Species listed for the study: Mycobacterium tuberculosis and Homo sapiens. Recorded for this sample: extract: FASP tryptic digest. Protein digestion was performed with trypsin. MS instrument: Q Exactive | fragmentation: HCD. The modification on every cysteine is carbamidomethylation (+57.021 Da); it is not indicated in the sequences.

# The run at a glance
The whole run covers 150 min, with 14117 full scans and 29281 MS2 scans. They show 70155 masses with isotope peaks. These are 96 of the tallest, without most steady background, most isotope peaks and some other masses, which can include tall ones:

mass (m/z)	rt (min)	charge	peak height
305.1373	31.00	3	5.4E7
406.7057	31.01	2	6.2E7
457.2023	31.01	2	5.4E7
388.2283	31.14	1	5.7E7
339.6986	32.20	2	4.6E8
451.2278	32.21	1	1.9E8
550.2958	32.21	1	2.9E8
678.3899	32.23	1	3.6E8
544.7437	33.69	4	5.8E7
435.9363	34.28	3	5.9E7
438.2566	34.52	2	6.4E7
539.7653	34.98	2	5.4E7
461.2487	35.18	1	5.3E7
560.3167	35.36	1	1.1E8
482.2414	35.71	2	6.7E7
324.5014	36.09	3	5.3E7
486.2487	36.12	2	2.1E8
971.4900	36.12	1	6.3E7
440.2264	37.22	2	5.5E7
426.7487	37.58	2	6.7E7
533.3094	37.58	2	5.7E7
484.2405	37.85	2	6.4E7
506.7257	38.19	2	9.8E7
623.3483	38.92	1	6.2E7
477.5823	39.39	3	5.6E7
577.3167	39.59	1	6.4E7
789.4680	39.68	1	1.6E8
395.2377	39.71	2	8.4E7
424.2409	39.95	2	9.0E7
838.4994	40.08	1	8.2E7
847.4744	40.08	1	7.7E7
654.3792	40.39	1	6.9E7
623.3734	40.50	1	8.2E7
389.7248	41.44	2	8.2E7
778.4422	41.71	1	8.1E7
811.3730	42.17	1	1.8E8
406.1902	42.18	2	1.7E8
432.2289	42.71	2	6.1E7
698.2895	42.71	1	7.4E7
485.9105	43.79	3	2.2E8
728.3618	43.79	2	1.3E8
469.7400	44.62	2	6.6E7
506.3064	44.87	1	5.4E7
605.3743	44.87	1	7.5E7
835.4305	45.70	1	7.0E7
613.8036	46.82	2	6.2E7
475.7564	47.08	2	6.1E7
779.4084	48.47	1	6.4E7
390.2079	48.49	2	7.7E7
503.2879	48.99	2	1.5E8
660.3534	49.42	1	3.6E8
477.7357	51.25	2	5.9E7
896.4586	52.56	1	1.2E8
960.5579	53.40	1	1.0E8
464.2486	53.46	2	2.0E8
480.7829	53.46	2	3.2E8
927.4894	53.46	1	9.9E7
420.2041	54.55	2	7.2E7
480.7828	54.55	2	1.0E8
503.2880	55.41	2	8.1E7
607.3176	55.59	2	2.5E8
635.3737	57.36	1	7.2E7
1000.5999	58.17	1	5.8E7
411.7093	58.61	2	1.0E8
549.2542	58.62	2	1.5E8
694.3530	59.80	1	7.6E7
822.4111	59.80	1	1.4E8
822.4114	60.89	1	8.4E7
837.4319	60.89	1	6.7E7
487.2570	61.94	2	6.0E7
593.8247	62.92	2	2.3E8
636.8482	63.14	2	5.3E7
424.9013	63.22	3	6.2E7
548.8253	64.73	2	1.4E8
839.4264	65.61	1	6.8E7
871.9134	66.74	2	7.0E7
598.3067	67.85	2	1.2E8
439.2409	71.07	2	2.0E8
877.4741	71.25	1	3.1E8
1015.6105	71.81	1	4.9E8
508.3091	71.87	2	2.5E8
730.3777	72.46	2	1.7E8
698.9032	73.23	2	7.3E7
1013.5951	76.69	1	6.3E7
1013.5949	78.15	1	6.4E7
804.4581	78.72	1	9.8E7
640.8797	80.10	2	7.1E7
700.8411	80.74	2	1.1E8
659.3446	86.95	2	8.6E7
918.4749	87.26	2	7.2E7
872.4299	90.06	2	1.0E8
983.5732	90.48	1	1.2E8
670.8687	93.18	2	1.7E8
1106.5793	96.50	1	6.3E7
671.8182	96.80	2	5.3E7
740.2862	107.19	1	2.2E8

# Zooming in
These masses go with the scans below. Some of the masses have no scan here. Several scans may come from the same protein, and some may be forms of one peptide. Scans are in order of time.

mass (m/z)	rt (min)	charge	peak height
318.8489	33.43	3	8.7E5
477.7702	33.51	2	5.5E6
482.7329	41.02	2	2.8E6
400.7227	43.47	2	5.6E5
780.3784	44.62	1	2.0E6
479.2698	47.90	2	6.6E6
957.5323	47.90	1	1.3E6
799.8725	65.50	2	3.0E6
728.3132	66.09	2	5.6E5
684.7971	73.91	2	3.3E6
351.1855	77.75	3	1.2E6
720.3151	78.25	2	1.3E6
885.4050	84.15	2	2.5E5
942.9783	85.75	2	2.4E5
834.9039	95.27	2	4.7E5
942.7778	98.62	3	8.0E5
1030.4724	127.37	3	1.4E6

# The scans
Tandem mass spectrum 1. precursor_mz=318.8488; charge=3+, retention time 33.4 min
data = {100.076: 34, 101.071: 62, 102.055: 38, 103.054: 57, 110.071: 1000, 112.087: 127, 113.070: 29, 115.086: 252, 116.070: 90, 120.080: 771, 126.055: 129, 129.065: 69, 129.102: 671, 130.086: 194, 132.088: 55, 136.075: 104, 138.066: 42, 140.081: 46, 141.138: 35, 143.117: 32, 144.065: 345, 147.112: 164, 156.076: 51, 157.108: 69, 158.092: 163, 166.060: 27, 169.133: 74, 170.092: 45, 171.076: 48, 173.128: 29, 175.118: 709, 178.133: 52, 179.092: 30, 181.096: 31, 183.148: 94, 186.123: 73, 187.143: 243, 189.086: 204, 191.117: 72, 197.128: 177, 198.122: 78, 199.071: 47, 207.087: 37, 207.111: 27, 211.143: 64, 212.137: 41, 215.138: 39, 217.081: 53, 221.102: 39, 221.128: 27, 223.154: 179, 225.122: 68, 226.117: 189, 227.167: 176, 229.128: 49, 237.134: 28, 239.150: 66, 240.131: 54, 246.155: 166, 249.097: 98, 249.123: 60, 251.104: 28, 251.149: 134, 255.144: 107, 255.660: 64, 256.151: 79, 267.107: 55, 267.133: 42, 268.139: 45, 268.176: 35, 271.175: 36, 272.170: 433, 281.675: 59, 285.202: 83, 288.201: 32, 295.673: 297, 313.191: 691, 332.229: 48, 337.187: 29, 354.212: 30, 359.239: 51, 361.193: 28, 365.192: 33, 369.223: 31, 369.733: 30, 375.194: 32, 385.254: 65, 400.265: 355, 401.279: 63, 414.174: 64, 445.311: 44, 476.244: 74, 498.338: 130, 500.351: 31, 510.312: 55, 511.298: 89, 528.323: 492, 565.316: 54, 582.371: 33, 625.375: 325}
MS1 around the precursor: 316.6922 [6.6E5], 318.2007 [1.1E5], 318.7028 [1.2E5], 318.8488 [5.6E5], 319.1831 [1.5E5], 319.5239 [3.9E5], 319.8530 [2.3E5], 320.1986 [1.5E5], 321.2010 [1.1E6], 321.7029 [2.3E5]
Rank 1: DTLPQKPR 0.99
Fragment ions:
y1: 175.118
y5 2+: 313.191
y4: 528.323
y2: 272.170
y3: 400.265
y5: 625.375
a2: 189.086
y1-NH3: 158.092
R-NH3 immonium: 112.087
y2-NH3: 255.144
y4-NH3: 511.298
y4-NH3 2+: 256.151
y1-H2O: 157.108
Q immonium: 101.071
y4-H2O: 510.312
b2: 217.081
b2-H2O: 199.071
y6 2+: 369.733
PQK internal: 354.212

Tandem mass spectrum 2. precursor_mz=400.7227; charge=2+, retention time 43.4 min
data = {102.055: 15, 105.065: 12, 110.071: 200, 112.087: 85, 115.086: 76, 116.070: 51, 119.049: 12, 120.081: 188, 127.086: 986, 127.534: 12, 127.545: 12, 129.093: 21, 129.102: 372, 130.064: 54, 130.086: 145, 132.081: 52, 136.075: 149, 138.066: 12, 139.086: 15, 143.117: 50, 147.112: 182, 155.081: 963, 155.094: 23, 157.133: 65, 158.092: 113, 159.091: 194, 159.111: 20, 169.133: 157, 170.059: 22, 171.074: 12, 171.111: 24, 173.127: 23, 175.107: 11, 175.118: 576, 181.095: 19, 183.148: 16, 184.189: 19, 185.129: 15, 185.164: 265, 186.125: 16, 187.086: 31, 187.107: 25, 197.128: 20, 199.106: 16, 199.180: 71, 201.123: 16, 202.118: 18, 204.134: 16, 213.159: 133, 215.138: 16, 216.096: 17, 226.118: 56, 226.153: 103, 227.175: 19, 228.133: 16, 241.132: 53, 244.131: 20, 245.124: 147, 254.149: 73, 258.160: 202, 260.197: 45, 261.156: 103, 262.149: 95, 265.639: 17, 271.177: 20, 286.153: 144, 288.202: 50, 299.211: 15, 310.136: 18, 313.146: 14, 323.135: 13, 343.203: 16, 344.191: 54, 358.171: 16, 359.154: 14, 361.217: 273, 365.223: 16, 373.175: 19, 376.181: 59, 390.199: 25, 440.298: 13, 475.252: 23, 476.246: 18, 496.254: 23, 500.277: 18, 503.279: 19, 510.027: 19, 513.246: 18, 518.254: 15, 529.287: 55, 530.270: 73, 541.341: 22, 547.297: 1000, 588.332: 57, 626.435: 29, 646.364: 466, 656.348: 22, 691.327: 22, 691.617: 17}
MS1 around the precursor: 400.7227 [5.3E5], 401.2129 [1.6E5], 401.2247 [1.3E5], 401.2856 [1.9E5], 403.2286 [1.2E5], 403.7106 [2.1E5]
Rank 1: PGVPFQR 0.35
Fragment ions:
y4: 547.297
a2: 127.086
b2: 155.081
y1: 175.118
y5: 646.364
F immonium: 120.081
VP-CO internal: 169.133
y2-NH3: 286.153
y1-NH3: 158.092
a3: 226.153
R-NH3 immonium: 112.087
b3: 254.149
y4-NH3: 530.270
y4-H2O: 529.287
VP internal: 197.128
y4-NH3 2+: 265.639

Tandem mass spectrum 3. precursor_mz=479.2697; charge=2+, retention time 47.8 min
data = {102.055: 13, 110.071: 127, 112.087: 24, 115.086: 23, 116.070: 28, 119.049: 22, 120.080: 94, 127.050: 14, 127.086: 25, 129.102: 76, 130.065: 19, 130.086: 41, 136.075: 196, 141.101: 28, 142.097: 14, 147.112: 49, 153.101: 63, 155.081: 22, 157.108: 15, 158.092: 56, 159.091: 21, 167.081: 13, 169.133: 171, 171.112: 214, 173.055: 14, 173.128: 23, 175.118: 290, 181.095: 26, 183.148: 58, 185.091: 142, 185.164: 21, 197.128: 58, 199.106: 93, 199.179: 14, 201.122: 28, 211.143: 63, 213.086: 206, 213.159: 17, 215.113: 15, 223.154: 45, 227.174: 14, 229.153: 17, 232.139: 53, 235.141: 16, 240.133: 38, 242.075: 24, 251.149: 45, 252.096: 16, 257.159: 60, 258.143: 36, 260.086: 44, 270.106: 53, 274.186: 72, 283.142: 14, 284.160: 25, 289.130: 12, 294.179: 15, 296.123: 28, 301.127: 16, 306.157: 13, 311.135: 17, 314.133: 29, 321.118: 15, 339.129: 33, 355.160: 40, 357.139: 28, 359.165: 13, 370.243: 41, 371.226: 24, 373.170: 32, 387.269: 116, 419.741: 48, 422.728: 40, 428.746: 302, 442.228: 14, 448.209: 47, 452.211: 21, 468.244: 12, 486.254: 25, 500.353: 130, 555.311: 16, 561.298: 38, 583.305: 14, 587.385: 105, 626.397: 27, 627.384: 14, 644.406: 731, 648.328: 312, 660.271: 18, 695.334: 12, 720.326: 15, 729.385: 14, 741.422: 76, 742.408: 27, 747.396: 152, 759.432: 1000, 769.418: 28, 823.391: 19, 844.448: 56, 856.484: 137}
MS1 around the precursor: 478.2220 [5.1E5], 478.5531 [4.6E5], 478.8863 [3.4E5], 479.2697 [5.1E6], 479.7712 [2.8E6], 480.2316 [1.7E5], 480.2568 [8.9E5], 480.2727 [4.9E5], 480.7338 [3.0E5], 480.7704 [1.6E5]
Rank 1: TPDGSLLVR 0.99
Fragment ions:
y7: 759.432
y6: 644.406
y8 2+: 428.746
y1: 175.118
a2: 171.112
PD internal: 213.086
PD-CO internal: 185.091
y8: 856.484
y4: 500.353
y3: 387.269
y5: 587.385
b2: 199.106
y7-H2O: 741.422
y2: 274.186
y2-NH3: 257.159
y1-NH3: 158.092
PDG internal: 270.106
y8-H2O 2+: 419.741
DGS internal: 260.086
y3-NH3: 370.243
GSL-H2O internal: 240.133
GSL internal: 258.143
DGSL internal: 373.170
b3: 314.133
SL internal: 201.122
b3-H2O: 296.123
PDGS internal: 357.139
y7-NH3: 742.408
y6-H2O: 626.397
b2-H2O: 181.095
R-NH3 immonium: 112.087
GSLL internal: 371.226
DGS-H2O internal: 242.075
SL-CO internal: 173.128
LV-CO internal: 185.164
LV internal: 213.159
y1-H2O: 157.108
LL-CO internal: 199.179
PDGSLL internal: 583.305
y6-NH3: 627.384
DG internal: 173.055
LL internal: 227.174

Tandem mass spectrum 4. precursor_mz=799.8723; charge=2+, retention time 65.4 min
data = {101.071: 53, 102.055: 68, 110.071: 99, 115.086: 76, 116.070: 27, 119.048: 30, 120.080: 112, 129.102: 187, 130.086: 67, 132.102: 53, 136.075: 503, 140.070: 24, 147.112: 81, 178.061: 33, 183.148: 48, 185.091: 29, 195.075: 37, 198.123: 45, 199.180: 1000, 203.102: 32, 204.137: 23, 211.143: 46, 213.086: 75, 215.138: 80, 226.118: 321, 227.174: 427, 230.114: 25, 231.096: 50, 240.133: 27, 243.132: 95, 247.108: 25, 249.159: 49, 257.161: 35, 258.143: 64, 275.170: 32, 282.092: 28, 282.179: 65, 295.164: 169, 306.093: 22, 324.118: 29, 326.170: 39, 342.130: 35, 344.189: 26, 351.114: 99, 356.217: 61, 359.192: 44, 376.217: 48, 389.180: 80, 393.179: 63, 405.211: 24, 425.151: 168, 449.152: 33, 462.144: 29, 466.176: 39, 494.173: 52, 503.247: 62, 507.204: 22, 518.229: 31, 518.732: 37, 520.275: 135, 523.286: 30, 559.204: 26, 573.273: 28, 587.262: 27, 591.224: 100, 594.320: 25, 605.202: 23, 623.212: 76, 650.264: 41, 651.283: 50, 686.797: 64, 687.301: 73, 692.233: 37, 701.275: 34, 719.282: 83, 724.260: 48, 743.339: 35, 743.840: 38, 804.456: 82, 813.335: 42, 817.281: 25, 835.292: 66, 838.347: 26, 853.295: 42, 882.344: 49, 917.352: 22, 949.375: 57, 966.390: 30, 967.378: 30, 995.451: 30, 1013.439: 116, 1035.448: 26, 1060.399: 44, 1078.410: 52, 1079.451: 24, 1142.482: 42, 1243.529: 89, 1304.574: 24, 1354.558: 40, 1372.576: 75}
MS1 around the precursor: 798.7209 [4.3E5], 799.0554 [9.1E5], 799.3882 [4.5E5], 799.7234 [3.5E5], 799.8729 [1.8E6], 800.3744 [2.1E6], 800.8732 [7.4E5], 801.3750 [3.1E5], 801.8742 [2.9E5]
Rank 1: LLEM[Oxidation]TFECQNLGK 0.90
Fragment ions:
a2: 199.180
b2: 227.174
y1-H2O: 129.102
F immonium: 120.080
y10: 1243.529
y1: 147.112
y11: 1372.576
y11 2+ iso1: 687.301
E immonium: 102.055
y1-NH3: 130.086
y11 2+: 686.797
b4: 503.247
b3: 356.217
Q immonium: 101.071
y11-H2O: 1354.558
y12 2+ iso1: 743.840
y12 2+: 743.339
y8: 995.451
y2: 204.137

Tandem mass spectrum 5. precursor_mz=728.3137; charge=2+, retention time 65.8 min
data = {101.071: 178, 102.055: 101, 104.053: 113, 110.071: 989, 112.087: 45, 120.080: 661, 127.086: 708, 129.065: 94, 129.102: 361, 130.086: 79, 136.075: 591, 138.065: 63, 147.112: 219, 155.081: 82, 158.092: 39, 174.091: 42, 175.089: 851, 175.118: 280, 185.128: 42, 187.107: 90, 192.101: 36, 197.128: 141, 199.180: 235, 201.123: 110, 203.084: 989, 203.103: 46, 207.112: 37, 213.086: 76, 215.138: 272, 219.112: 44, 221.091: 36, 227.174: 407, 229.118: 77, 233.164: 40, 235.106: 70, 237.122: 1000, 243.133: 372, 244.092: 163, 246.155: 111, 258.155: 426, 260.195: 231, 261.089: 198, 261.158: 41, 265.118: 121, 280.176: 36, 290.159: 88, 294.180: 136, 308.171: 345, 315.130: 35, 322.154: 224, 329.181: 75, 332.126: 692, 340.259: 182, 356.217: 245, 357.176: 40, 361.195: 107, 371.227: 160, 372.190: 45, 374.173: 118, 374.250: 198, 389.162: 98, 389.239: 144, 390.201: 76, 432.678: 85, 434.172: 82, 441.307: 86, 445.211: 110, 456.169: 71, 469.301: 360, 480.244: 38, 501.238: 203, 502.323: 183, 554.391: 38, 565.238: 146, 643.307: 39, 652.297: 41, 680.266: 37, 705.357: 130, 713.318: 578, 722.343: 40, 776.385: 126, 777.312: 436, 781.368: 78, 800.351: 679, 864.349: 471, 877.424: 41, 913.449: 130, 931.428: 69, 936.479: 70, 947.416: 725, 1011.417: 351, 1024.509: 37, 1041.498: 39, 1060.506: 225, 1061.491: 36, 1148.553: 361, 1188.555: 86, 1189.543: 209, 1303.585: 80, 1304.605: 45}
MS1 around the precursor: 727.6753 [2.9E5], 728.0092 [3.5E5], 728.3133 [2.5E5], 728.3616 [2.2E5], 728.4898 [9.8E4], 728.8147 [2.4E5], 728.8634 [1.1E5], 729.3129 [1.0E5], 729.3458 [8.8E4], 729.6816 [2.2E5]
Rank 1: AMELFSPDQDM[Oxidation]R 0.99
Fragment ions:
b2: 203.084
a2: 175.089
y8-CH4SO: 947.416
b3: 332.126
y7-CH4SO: 800.351
F immonium: 120.080
y6-CH4SO: 713.318
y7: 864.349
y6: 777.312
y2-CH4SO: 258.155
y8: 1011.417
y1: 175.118
y9-CH4SO: 1060.506
y2: 322.154
y10-CH4SO: 1189.543
y4-CH4SO: 501.238
Q immonium: 101.071
y4: 565.238
MEL internal: 374.173
M immonium: 104.053
b4: 445.211
E immonium: 102.055
y6 2+: 389.162
y7 2+: 432.678
ELF internal: 390.201
PDQD internal: 456.169
R-NH3 immonium: 112.087
ELF-H2O internal: 372.190
y1-NH3: 158.092
y5: 680.266

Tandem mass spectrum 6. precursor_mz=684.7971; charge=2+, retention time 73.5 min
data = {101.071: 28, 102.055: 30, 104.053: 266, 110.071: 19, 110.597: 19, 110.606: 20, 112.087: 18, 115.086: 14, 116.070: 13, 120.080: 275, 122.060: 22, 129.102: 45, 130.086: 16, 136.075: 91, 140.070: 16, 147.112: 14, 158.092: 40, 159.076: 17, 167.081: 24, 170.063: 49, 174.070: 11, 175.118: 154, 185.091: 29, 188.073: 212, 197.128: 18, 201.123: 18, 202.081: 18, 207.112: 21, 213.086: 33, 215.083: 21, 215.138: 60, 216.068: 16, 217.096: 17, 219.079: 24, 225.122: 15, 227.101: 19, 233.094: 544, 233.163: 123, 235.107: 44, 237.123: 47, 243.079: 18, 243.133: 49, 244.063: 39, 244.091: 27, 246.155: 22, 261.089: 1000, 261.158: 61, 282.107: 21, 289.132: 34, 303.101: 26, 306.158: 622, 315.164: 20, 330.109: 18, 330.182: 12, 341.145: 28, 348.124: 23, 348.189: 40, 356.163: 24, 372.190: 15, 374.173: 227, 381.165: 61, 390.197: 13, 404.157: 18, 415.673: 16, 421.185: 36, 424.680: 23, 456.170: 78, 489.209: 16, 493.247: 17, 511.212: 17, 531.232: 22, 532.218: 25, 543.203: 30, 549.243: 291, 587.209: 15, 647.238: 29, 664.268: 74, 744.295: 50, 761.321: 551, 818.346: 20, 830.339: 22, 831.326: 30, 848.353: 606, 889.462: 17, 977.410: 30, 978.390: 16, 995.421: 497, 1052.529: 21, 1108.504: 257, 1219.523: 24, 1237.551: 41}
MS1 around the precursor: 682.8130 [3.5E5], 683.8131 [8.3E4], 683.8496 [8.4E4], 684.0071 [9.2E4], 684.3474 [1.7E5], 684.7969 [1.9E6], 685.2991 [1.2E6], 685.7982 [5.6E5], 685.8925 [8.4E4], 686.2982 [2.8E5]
Rank 1: MELFSPDQDMR 0.99
Fragment ions:
b2: 261.089
y2: 306.158
y7: 848.353
y6: 761.321
a2: 233.094
y8: 995.421
y4: 549.243
F immonium: 120.080
M immonium: 104.053
y9: 1108.504
b3: 374.173
y1: 175.118
LF-CO internal: 233.163
PDQD internal: 456.170
y5: 664.268
LF internal: 261.158
y6 2+: 381.165
EL-CO internal: 215.138
y6-NH3: 744.295
EL internal: 243.133
FS internal: 235.107
y10: 1237.551
y1-NH3: 158.092
LFS internal: 348.189
y3: 421.185
y2-NH3: 289.132
PD internal: 213.086
y7-NH3: 831.326
y8-H2O: 977.410
E immonium: 102.055
y5-NH3: 647.238
SP internal: 185.091
PDQ internal: 341.145
Q immonium: 101.071
DQ internal: 244.091
y4-NH3: 532.218
SP-H2O internal: 167.081
b3-H2O: 356.163
y7 2+: 424.680
y7-H2O: 830.339
y4-H2O: 531.232
FS-CO internal: 207.112
b2-H2O: 243.079
R-NH3 immonium: 112.087
y3-NH3: 404.157
FS-H2O internal: 217.096
y8-NH3: 978.390
y7-H2O 2+: 415.673
y8-H2O 2+: 489.209
ELF-H2O internal: 372.190
EL-H2O internal: 225.122
PDQDM internal: 587.209
ELF internal: 390.197
LFS-H2O internal: 330.182

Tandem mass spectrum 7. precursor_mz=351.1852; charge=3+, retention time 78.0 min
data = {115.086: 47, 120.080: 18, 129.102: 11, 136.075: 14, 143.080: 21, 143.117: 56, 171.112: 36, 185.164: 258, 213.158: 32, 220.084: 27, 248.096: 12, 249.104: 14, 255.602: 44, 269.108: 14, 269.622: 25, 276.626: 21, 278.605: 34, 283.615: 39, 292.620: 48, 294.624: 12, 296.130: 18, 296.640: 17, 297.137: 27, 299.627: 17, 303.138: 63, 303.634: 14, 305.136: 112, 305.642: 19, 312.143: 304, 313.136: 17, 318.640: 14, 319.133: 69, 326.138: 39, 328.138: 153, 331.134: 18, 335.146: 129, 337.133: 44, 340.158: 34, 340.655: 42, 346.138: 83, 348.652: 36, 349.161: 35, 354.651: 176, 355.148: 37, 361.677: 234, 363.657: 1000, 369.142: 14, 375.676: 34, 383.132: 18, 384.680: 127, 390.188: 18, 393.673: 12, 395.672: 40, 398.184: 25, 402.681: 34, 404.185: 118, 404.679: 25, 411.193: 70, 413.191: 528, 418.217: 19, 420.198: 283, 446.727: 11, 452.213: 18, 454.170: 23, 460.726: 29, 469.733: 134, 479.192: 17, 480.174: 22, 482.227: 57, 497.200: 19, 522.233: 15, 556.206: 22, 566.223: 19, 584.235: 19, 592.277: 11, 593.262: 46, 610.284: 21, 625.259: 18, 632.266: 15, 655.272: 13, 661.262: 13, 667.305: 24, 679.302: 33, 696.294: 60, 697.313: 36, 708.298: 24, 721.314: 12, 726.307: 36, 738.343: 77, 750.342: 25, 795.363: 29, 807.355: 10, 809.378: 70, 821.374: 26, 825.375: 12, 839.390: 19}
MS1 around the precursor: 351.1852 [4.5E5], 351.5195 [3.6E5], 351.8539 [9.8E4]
Rank 1: no confident match

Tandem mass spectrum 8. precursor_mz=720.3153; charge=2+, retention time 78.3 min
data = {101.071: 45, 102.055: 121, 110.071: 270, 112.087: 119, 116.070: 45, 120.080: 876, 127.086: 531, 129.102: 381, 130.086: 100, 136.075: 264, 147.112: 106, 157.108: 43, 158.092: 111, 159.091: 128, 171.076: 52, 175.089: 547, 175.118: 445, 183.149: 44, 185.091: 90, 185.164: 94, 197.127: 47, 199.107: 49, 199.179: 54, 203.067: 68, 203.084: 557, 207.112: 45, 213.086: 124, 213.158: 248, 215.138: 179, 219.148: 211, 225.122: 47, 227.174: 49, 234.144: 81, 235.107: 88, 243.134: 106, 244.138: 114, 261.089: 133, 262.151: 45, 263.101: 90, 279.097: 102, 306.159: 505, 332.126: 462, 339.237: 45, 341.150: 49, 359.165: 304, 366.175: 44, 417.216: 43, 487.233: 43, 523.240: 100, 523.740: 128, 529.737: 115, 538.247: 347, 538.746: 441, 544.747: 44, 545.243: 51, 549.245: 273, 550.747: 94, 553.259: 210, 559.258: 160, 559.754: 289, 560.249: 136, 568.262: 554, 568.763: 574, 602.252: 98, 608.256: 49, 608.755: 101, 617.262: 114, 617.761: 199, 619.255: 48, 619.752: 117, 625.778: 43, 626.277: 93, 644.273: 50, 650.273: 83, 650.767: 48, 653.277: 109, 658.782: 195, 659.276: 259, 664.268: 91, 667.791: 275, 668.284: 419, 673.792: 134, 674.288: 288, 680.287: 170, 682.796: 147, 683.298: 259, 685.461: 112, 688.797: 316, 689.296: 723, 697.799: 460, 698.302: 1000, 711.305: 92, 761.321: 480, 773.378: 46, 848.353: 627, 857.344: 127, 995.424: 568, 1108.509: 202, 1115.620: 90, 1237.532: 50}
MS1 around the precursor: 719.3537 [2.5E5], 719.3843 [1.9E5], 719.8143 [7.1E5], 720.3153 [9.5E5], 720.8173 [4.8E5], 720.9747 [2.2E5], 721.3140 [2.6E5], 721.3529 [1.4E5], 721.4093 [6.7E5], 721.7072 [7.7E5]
Compared with scan 5, this peptide measures about 16.00 Da lighter. Shared peaks include that scan's b2, b3 and y1. Shifted by that mass: scan 5's y2 to 306.159, y4 to 549.245, y5 to 664.268, y6 to 761.321, y7 to 848.353.
Rank 1: AMELFSPDQDMR 0.99
Fragment ions:
F immonium: 120.080
y7: 848.353
y8: 995.424
b2: 203.084
a2: 175.089
y2: 306.159
y6: 761.321
b3: 332.126
y1: 175.118
y4: 549.245
y9: 1108.509
E immonium: 102.055
R-NH3 immonium: 112.087
y1-NH3: 158.092
precursor-H2O 2+: 711.305
y5: 664.268
Q immonium: 101.071
y1-H2O: 157.108

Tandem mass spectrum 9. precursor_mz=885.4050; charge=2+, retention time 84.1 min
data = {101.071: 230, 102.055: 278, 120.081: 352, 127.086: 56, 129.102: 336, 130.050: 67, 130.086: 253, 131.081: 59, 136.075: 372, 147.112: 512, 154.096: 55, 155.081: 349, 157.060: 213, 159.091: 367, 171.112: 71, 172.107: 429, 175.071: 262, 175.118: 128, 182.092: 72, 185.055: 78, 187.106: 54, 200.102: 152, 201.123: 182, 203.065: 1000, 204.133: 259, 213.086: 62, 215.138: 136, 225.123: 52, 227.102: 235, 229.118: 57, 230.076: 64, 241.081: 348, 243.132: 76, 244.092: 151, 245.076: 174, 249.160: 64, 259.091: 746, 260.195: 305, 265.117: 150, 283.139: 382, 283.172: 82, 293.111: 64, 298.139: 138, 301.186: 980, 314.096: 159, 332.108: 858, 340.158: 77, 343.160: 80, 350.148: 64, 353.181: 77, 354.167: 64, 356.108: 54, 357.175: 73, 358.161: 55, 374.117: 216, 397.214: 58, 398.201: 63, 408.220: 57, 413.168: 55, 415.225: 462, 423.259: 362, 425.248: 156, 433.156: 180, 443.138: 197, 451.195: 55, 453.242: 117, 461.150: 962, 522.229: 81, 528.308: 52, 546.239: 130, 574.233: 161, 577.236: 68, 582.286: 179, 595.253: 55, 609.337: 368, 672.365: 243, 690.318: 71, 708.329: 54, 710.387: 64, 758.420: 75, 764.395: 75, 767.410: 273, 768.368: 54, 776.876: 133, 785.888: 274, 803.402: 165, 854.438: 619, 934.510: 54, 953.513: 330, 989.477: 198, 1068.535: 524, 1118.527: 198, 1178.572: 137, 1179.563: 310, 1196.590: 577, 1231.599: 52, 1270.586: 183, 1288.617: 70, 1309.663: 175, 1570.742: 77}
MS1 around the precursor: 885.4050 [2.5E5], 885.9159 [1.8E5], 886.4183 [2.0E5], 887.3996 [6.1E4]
Rank 1: SDEEIQDVSGTWYLK 0.90
Fragment ions:
b2: 203.065
b4: 461.150
b3: 332.108
EE internal: 259.091
y7: 854.438
y10: 1196.590
y9: 1068.535
y1: 147.112
Y immonium: 136.075
y4: 609.337
W immonium: 159.091
y3: 423.259
EE-H2O internal: 241.081
y1-H2O: 129.102
y8: 953.513
y10-NH3: 1179.563
y2: 260.195
E immonium: 102.055
y6: 767.410
a2: 175.071
y1-NH3: 130.086
Q immonium: 101.071
DEE internal: 374.117
b4-H2O: 443.138
a4: 433.156
y11: 1309.663
DE internal: 245.076
b5: 574.233
b3-H2O: 314.096
QD internal: 244.092
y10-H2O: 1178.572
EI-CO internal: 215.138
a5: 546.239
QDV internal: 343.160
b2-H2O: 185.055
EI internal: 243.132
IQD internal: 357.175
y5: 710.387
WY internal: 350.148
TWY internal: 451.195
VS internal: 187.106
DEE-H2O internal: 356.108
EI-H2O internal: 225.123

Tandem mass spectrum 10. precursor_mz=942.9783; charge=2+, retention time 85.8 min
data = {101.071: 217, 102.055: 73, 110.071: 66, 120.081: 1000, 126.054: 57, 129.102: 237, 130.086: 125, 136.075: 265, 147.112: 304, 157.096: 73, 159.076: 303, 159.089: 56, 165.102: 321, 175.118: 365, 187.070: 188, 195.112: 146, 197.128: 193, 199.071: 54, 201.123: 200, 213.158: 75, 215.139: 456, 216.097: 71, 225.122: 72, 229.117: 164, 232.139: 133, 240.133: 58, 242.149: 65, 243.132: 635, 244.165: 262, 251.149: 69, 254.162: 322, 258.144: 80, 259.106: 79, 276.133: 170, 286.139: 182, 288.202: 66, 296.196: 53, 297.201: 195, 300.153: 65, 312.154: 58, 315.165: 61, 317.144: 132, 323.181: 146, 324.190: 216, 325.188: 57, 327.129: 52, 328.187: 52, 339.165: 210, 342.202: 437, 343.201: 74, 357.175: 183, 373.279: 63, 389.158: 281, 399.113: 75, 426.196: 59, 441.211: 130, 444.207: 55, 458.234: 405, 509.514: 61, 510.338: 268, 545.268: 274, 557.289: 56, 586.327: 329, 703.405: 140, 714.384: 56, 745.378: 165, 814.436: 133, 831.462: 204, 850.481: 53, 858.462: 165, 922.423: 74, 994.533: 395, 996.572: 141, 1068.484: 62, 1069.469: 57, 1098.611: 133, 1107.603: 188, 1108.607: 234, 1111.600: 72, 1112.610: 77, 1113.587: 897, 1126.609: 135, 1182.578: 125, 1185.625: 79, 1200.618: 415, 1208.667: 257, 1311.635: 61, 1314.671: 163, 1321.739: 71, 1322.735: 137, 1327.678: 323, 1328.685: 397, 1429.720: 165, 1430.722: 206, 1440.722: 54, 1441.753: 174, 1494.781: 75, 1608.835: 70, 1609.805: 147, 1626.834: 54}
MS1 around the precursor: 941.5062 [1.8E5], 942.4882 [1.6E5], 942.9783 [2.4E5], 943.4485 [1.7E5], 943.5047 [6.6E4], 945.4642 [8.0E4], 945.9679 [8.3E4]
Rank 1: unknown

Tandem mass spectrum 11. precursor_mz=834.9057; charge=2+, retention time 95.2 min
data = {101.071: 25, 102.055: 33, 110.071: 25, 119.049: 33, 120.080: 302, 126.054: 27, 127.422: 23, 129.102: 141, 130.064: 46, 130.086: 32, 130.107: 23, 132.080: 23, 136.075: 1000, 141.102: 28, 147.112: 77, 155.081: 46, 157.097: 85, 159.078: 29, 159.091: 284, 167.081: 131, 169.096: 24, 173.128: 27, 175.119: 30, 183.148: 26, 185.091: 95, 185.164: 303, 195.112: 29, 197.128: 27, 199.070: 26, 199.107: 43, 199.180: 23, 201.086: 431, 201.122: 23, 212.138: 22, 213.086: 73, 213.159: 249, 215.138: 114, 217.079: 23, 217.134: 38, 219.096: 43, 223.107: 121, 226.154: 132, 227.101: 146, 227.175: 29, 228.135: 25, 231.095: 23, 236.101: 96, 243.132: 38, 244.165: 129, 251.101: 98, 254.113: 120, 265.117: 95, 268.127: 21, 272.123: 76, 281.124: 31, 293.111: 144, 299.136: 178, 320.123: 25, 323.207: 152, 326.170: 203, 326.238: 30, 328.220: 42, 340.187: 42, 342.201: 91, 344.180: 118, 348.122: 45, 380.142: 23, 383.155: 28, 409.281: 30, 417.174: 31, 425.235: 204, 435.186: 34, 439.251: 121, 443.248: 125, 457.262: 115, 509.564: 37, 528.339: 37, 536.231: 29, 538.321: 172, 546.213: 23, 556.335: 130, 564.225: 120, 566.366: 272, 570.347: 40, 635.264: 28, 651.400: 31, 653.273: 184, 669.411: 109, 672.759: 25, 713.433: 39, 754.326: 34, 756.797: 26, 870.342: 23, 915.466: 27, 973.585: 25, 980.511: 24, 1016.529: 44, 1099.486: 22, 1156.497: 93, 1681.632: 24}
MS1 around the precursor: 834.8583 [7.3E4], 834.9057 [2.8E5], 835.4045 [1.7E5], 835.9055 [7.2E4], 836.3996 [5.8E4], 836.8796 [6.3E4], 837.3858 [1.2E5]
Rank 1: VIETLLMDTPSSYEA 0.99
Fragment ions:
Y immonium: 136.075
y2-H2O: 201.086
a2: 185.164
b2: 213.159
b4-H2O: 425.235
IET-H2O internal: 326.170
y6: 653.273
b5-H2O: 538.321
b5: 556.335
b4: 443.248
PSS-H2O internal: 254.113
PSSYE internal: 564.225
IET internal: 344.180
IETL internal: 457.262
b6: 669.411
b3: 342.201
PSS internal: 272.123
MDT internal: 348.122
b9: 1016.529
y2: 219.096
TLL internal: 328.220
a5: 528.339
PSSY internal: 435.186
y7: 754.326
E immonium: 102.055
b6-H2O: 651.400
y6-H2O: 635.264
SYE internal: 380.142

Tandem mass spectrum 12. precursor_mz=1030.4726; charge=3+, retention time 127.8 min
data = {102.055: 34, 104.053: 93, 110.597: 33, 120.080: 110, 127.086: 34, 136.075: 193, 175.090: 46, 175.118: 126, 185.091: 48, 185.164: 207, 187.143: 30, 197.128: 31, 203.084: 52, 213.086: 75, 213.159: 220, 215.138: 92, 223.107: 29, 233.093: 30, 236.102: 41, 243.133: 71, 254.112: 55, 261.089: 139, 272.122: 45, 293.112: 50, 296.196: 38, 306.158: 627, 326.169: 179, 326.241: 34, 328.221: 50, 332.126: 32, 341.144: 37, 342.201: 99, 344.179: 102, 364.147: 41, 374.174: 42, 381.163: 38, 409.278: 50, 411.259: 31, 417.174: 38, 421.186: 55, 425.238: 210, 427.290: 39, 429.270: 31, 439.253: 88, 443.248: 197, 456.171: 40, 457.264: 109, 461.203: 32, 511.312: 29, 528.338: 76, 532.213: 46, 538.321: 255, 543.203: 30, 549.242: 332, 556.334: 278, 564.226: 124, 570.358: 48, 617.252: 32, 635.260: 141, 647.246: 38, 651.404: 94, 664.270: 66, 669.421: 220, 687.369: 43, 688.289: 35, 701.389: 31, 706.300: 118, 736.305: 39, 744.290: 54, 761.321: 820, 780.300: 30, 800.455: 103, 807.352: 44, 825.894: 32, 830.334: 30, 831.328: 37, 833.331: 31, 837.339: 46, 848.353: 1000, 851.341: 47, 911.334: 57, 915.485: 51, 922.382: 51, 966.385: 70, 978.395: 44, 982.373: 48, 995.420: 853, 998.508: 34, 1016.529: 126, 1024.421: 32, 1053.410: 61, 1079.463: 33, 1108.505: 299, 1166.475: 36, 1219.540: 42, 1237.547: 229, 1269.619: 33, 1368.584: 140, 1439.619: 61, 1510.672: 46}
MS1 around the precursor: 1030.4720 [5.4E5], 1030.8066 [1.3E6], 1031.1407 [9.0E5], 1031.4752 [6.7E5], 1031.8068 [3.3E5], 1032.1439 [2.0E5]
Relative to scan 11, the neutral mass is about 1420.60 Da heavier. The peaks in common include that scan's b2, b3, b4, b5, b6 and b9.
Rank 1: VIETLLMDTPSSYEAAMELFSPDQDMR 0.99
Fragment ions:
y7: 848.353
y8: 995.420
y6: 761.321
y2: 306.158
y4: 549.242
y9: 1108.505
b5: 556.334
b5-H2O: 538.321
y10: 1237.547
b6: 669.421
b2: 213.159
b4-H2O: 425.238
a2: 185.164
b4: 443.248
Y immonium: 136.075
IET-H2O internal: 326.169
PSSYEA internal: 635.260
y11: 1368.584
ME internal: 261.089
y1: 175.118
b9: 1016.529
PSSYE internal: 564.226
F immonium: 120.080
IETL internal: 457.264
b7: 800.455
IET internal: 344.179
b3: 342.201
b6-H2O: 651.404
M immonium: 104.053
TL internal: 215.138
a5: 528.338
PD internal: 213.086
IE internal: 243.133
y5: 664.270
y12: 1439.619
PSS-H2O internal: 254.112
y3: 421.186
y6-NH3: 744.290
AM internal: 203.084
b8: 915.485
YE internal: 293.112
TLL internal: 328.221
PS internal: 185.091
AM-CO internal: 175.090
y13: 1510.672
y4-NH3: 532.213
PSS internal: 272.122
y8-NH3: 978.395
MEL internal: 374.174
y10-H2O: 1219.540
YEA internal: 364.147
PDQD internal: 456.171
y6 2+: 381.163
y5-NH3: 647.246
y7-NH3: 831.328
PDQ internal: 341.144
E immonium: 102.055
y19-NH3 2+: 1079.463
AME internal: 332.126
LMDT internal: 461.203
TL-H2O internal: 197.128
TL-CO internal: 187.143
ME-CO internal: 233.093
y7-H2O: 830.334

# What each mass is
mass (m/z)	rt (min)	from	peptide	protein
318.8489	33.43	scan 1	DTLPQKPR	SCGB1A1
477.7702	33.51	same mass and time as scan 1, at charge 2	DTLPQKPR	SCGB1A1
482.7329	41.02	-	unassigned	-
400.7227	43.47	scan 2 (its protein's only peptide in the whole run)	PGVPFQR (only a guess)	LGALS7, if the peptide is right (rests on one peptide)
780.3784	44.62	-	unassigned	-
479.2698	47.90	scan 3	TPDGSLLVR	FCGBP
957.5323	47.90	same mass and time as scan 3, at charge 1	TPDGSLLVR	FCGBP
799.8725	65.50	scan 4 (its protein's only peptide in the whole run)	LLEM[Oxidation]TFECQNLGK	DENND5B (rests on one peptide)
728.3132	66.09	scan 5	AMELFSPDQDM[Oxidation]R	SCGB1A1
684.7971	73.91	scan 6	MELFSPDQDMR	SCGB1A1
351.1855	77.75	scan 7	unassigned	-
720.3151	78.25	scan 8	AMELFSPDQDMR	SCGB1A1
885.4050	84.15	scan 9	SDEEIQDVSGTWYLK	LCN1 (or a close relative)
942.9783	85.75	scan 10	unassigned	-
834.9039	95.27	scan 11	VIETLLMDTPSSYEA	SCGB1A1
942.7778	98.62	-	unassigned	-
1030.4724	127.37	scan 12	VIETLLMDTPSSYEAAMELFSPDQDMR	SCGB1A1

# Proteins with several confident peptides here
- Scans 1, 5, 6, 8, 11 and 12: 5 peptides of Uteroglobin (SCGB1A1, P11684). These scans cover residues 30-56 and 67-74 of its 91 residues.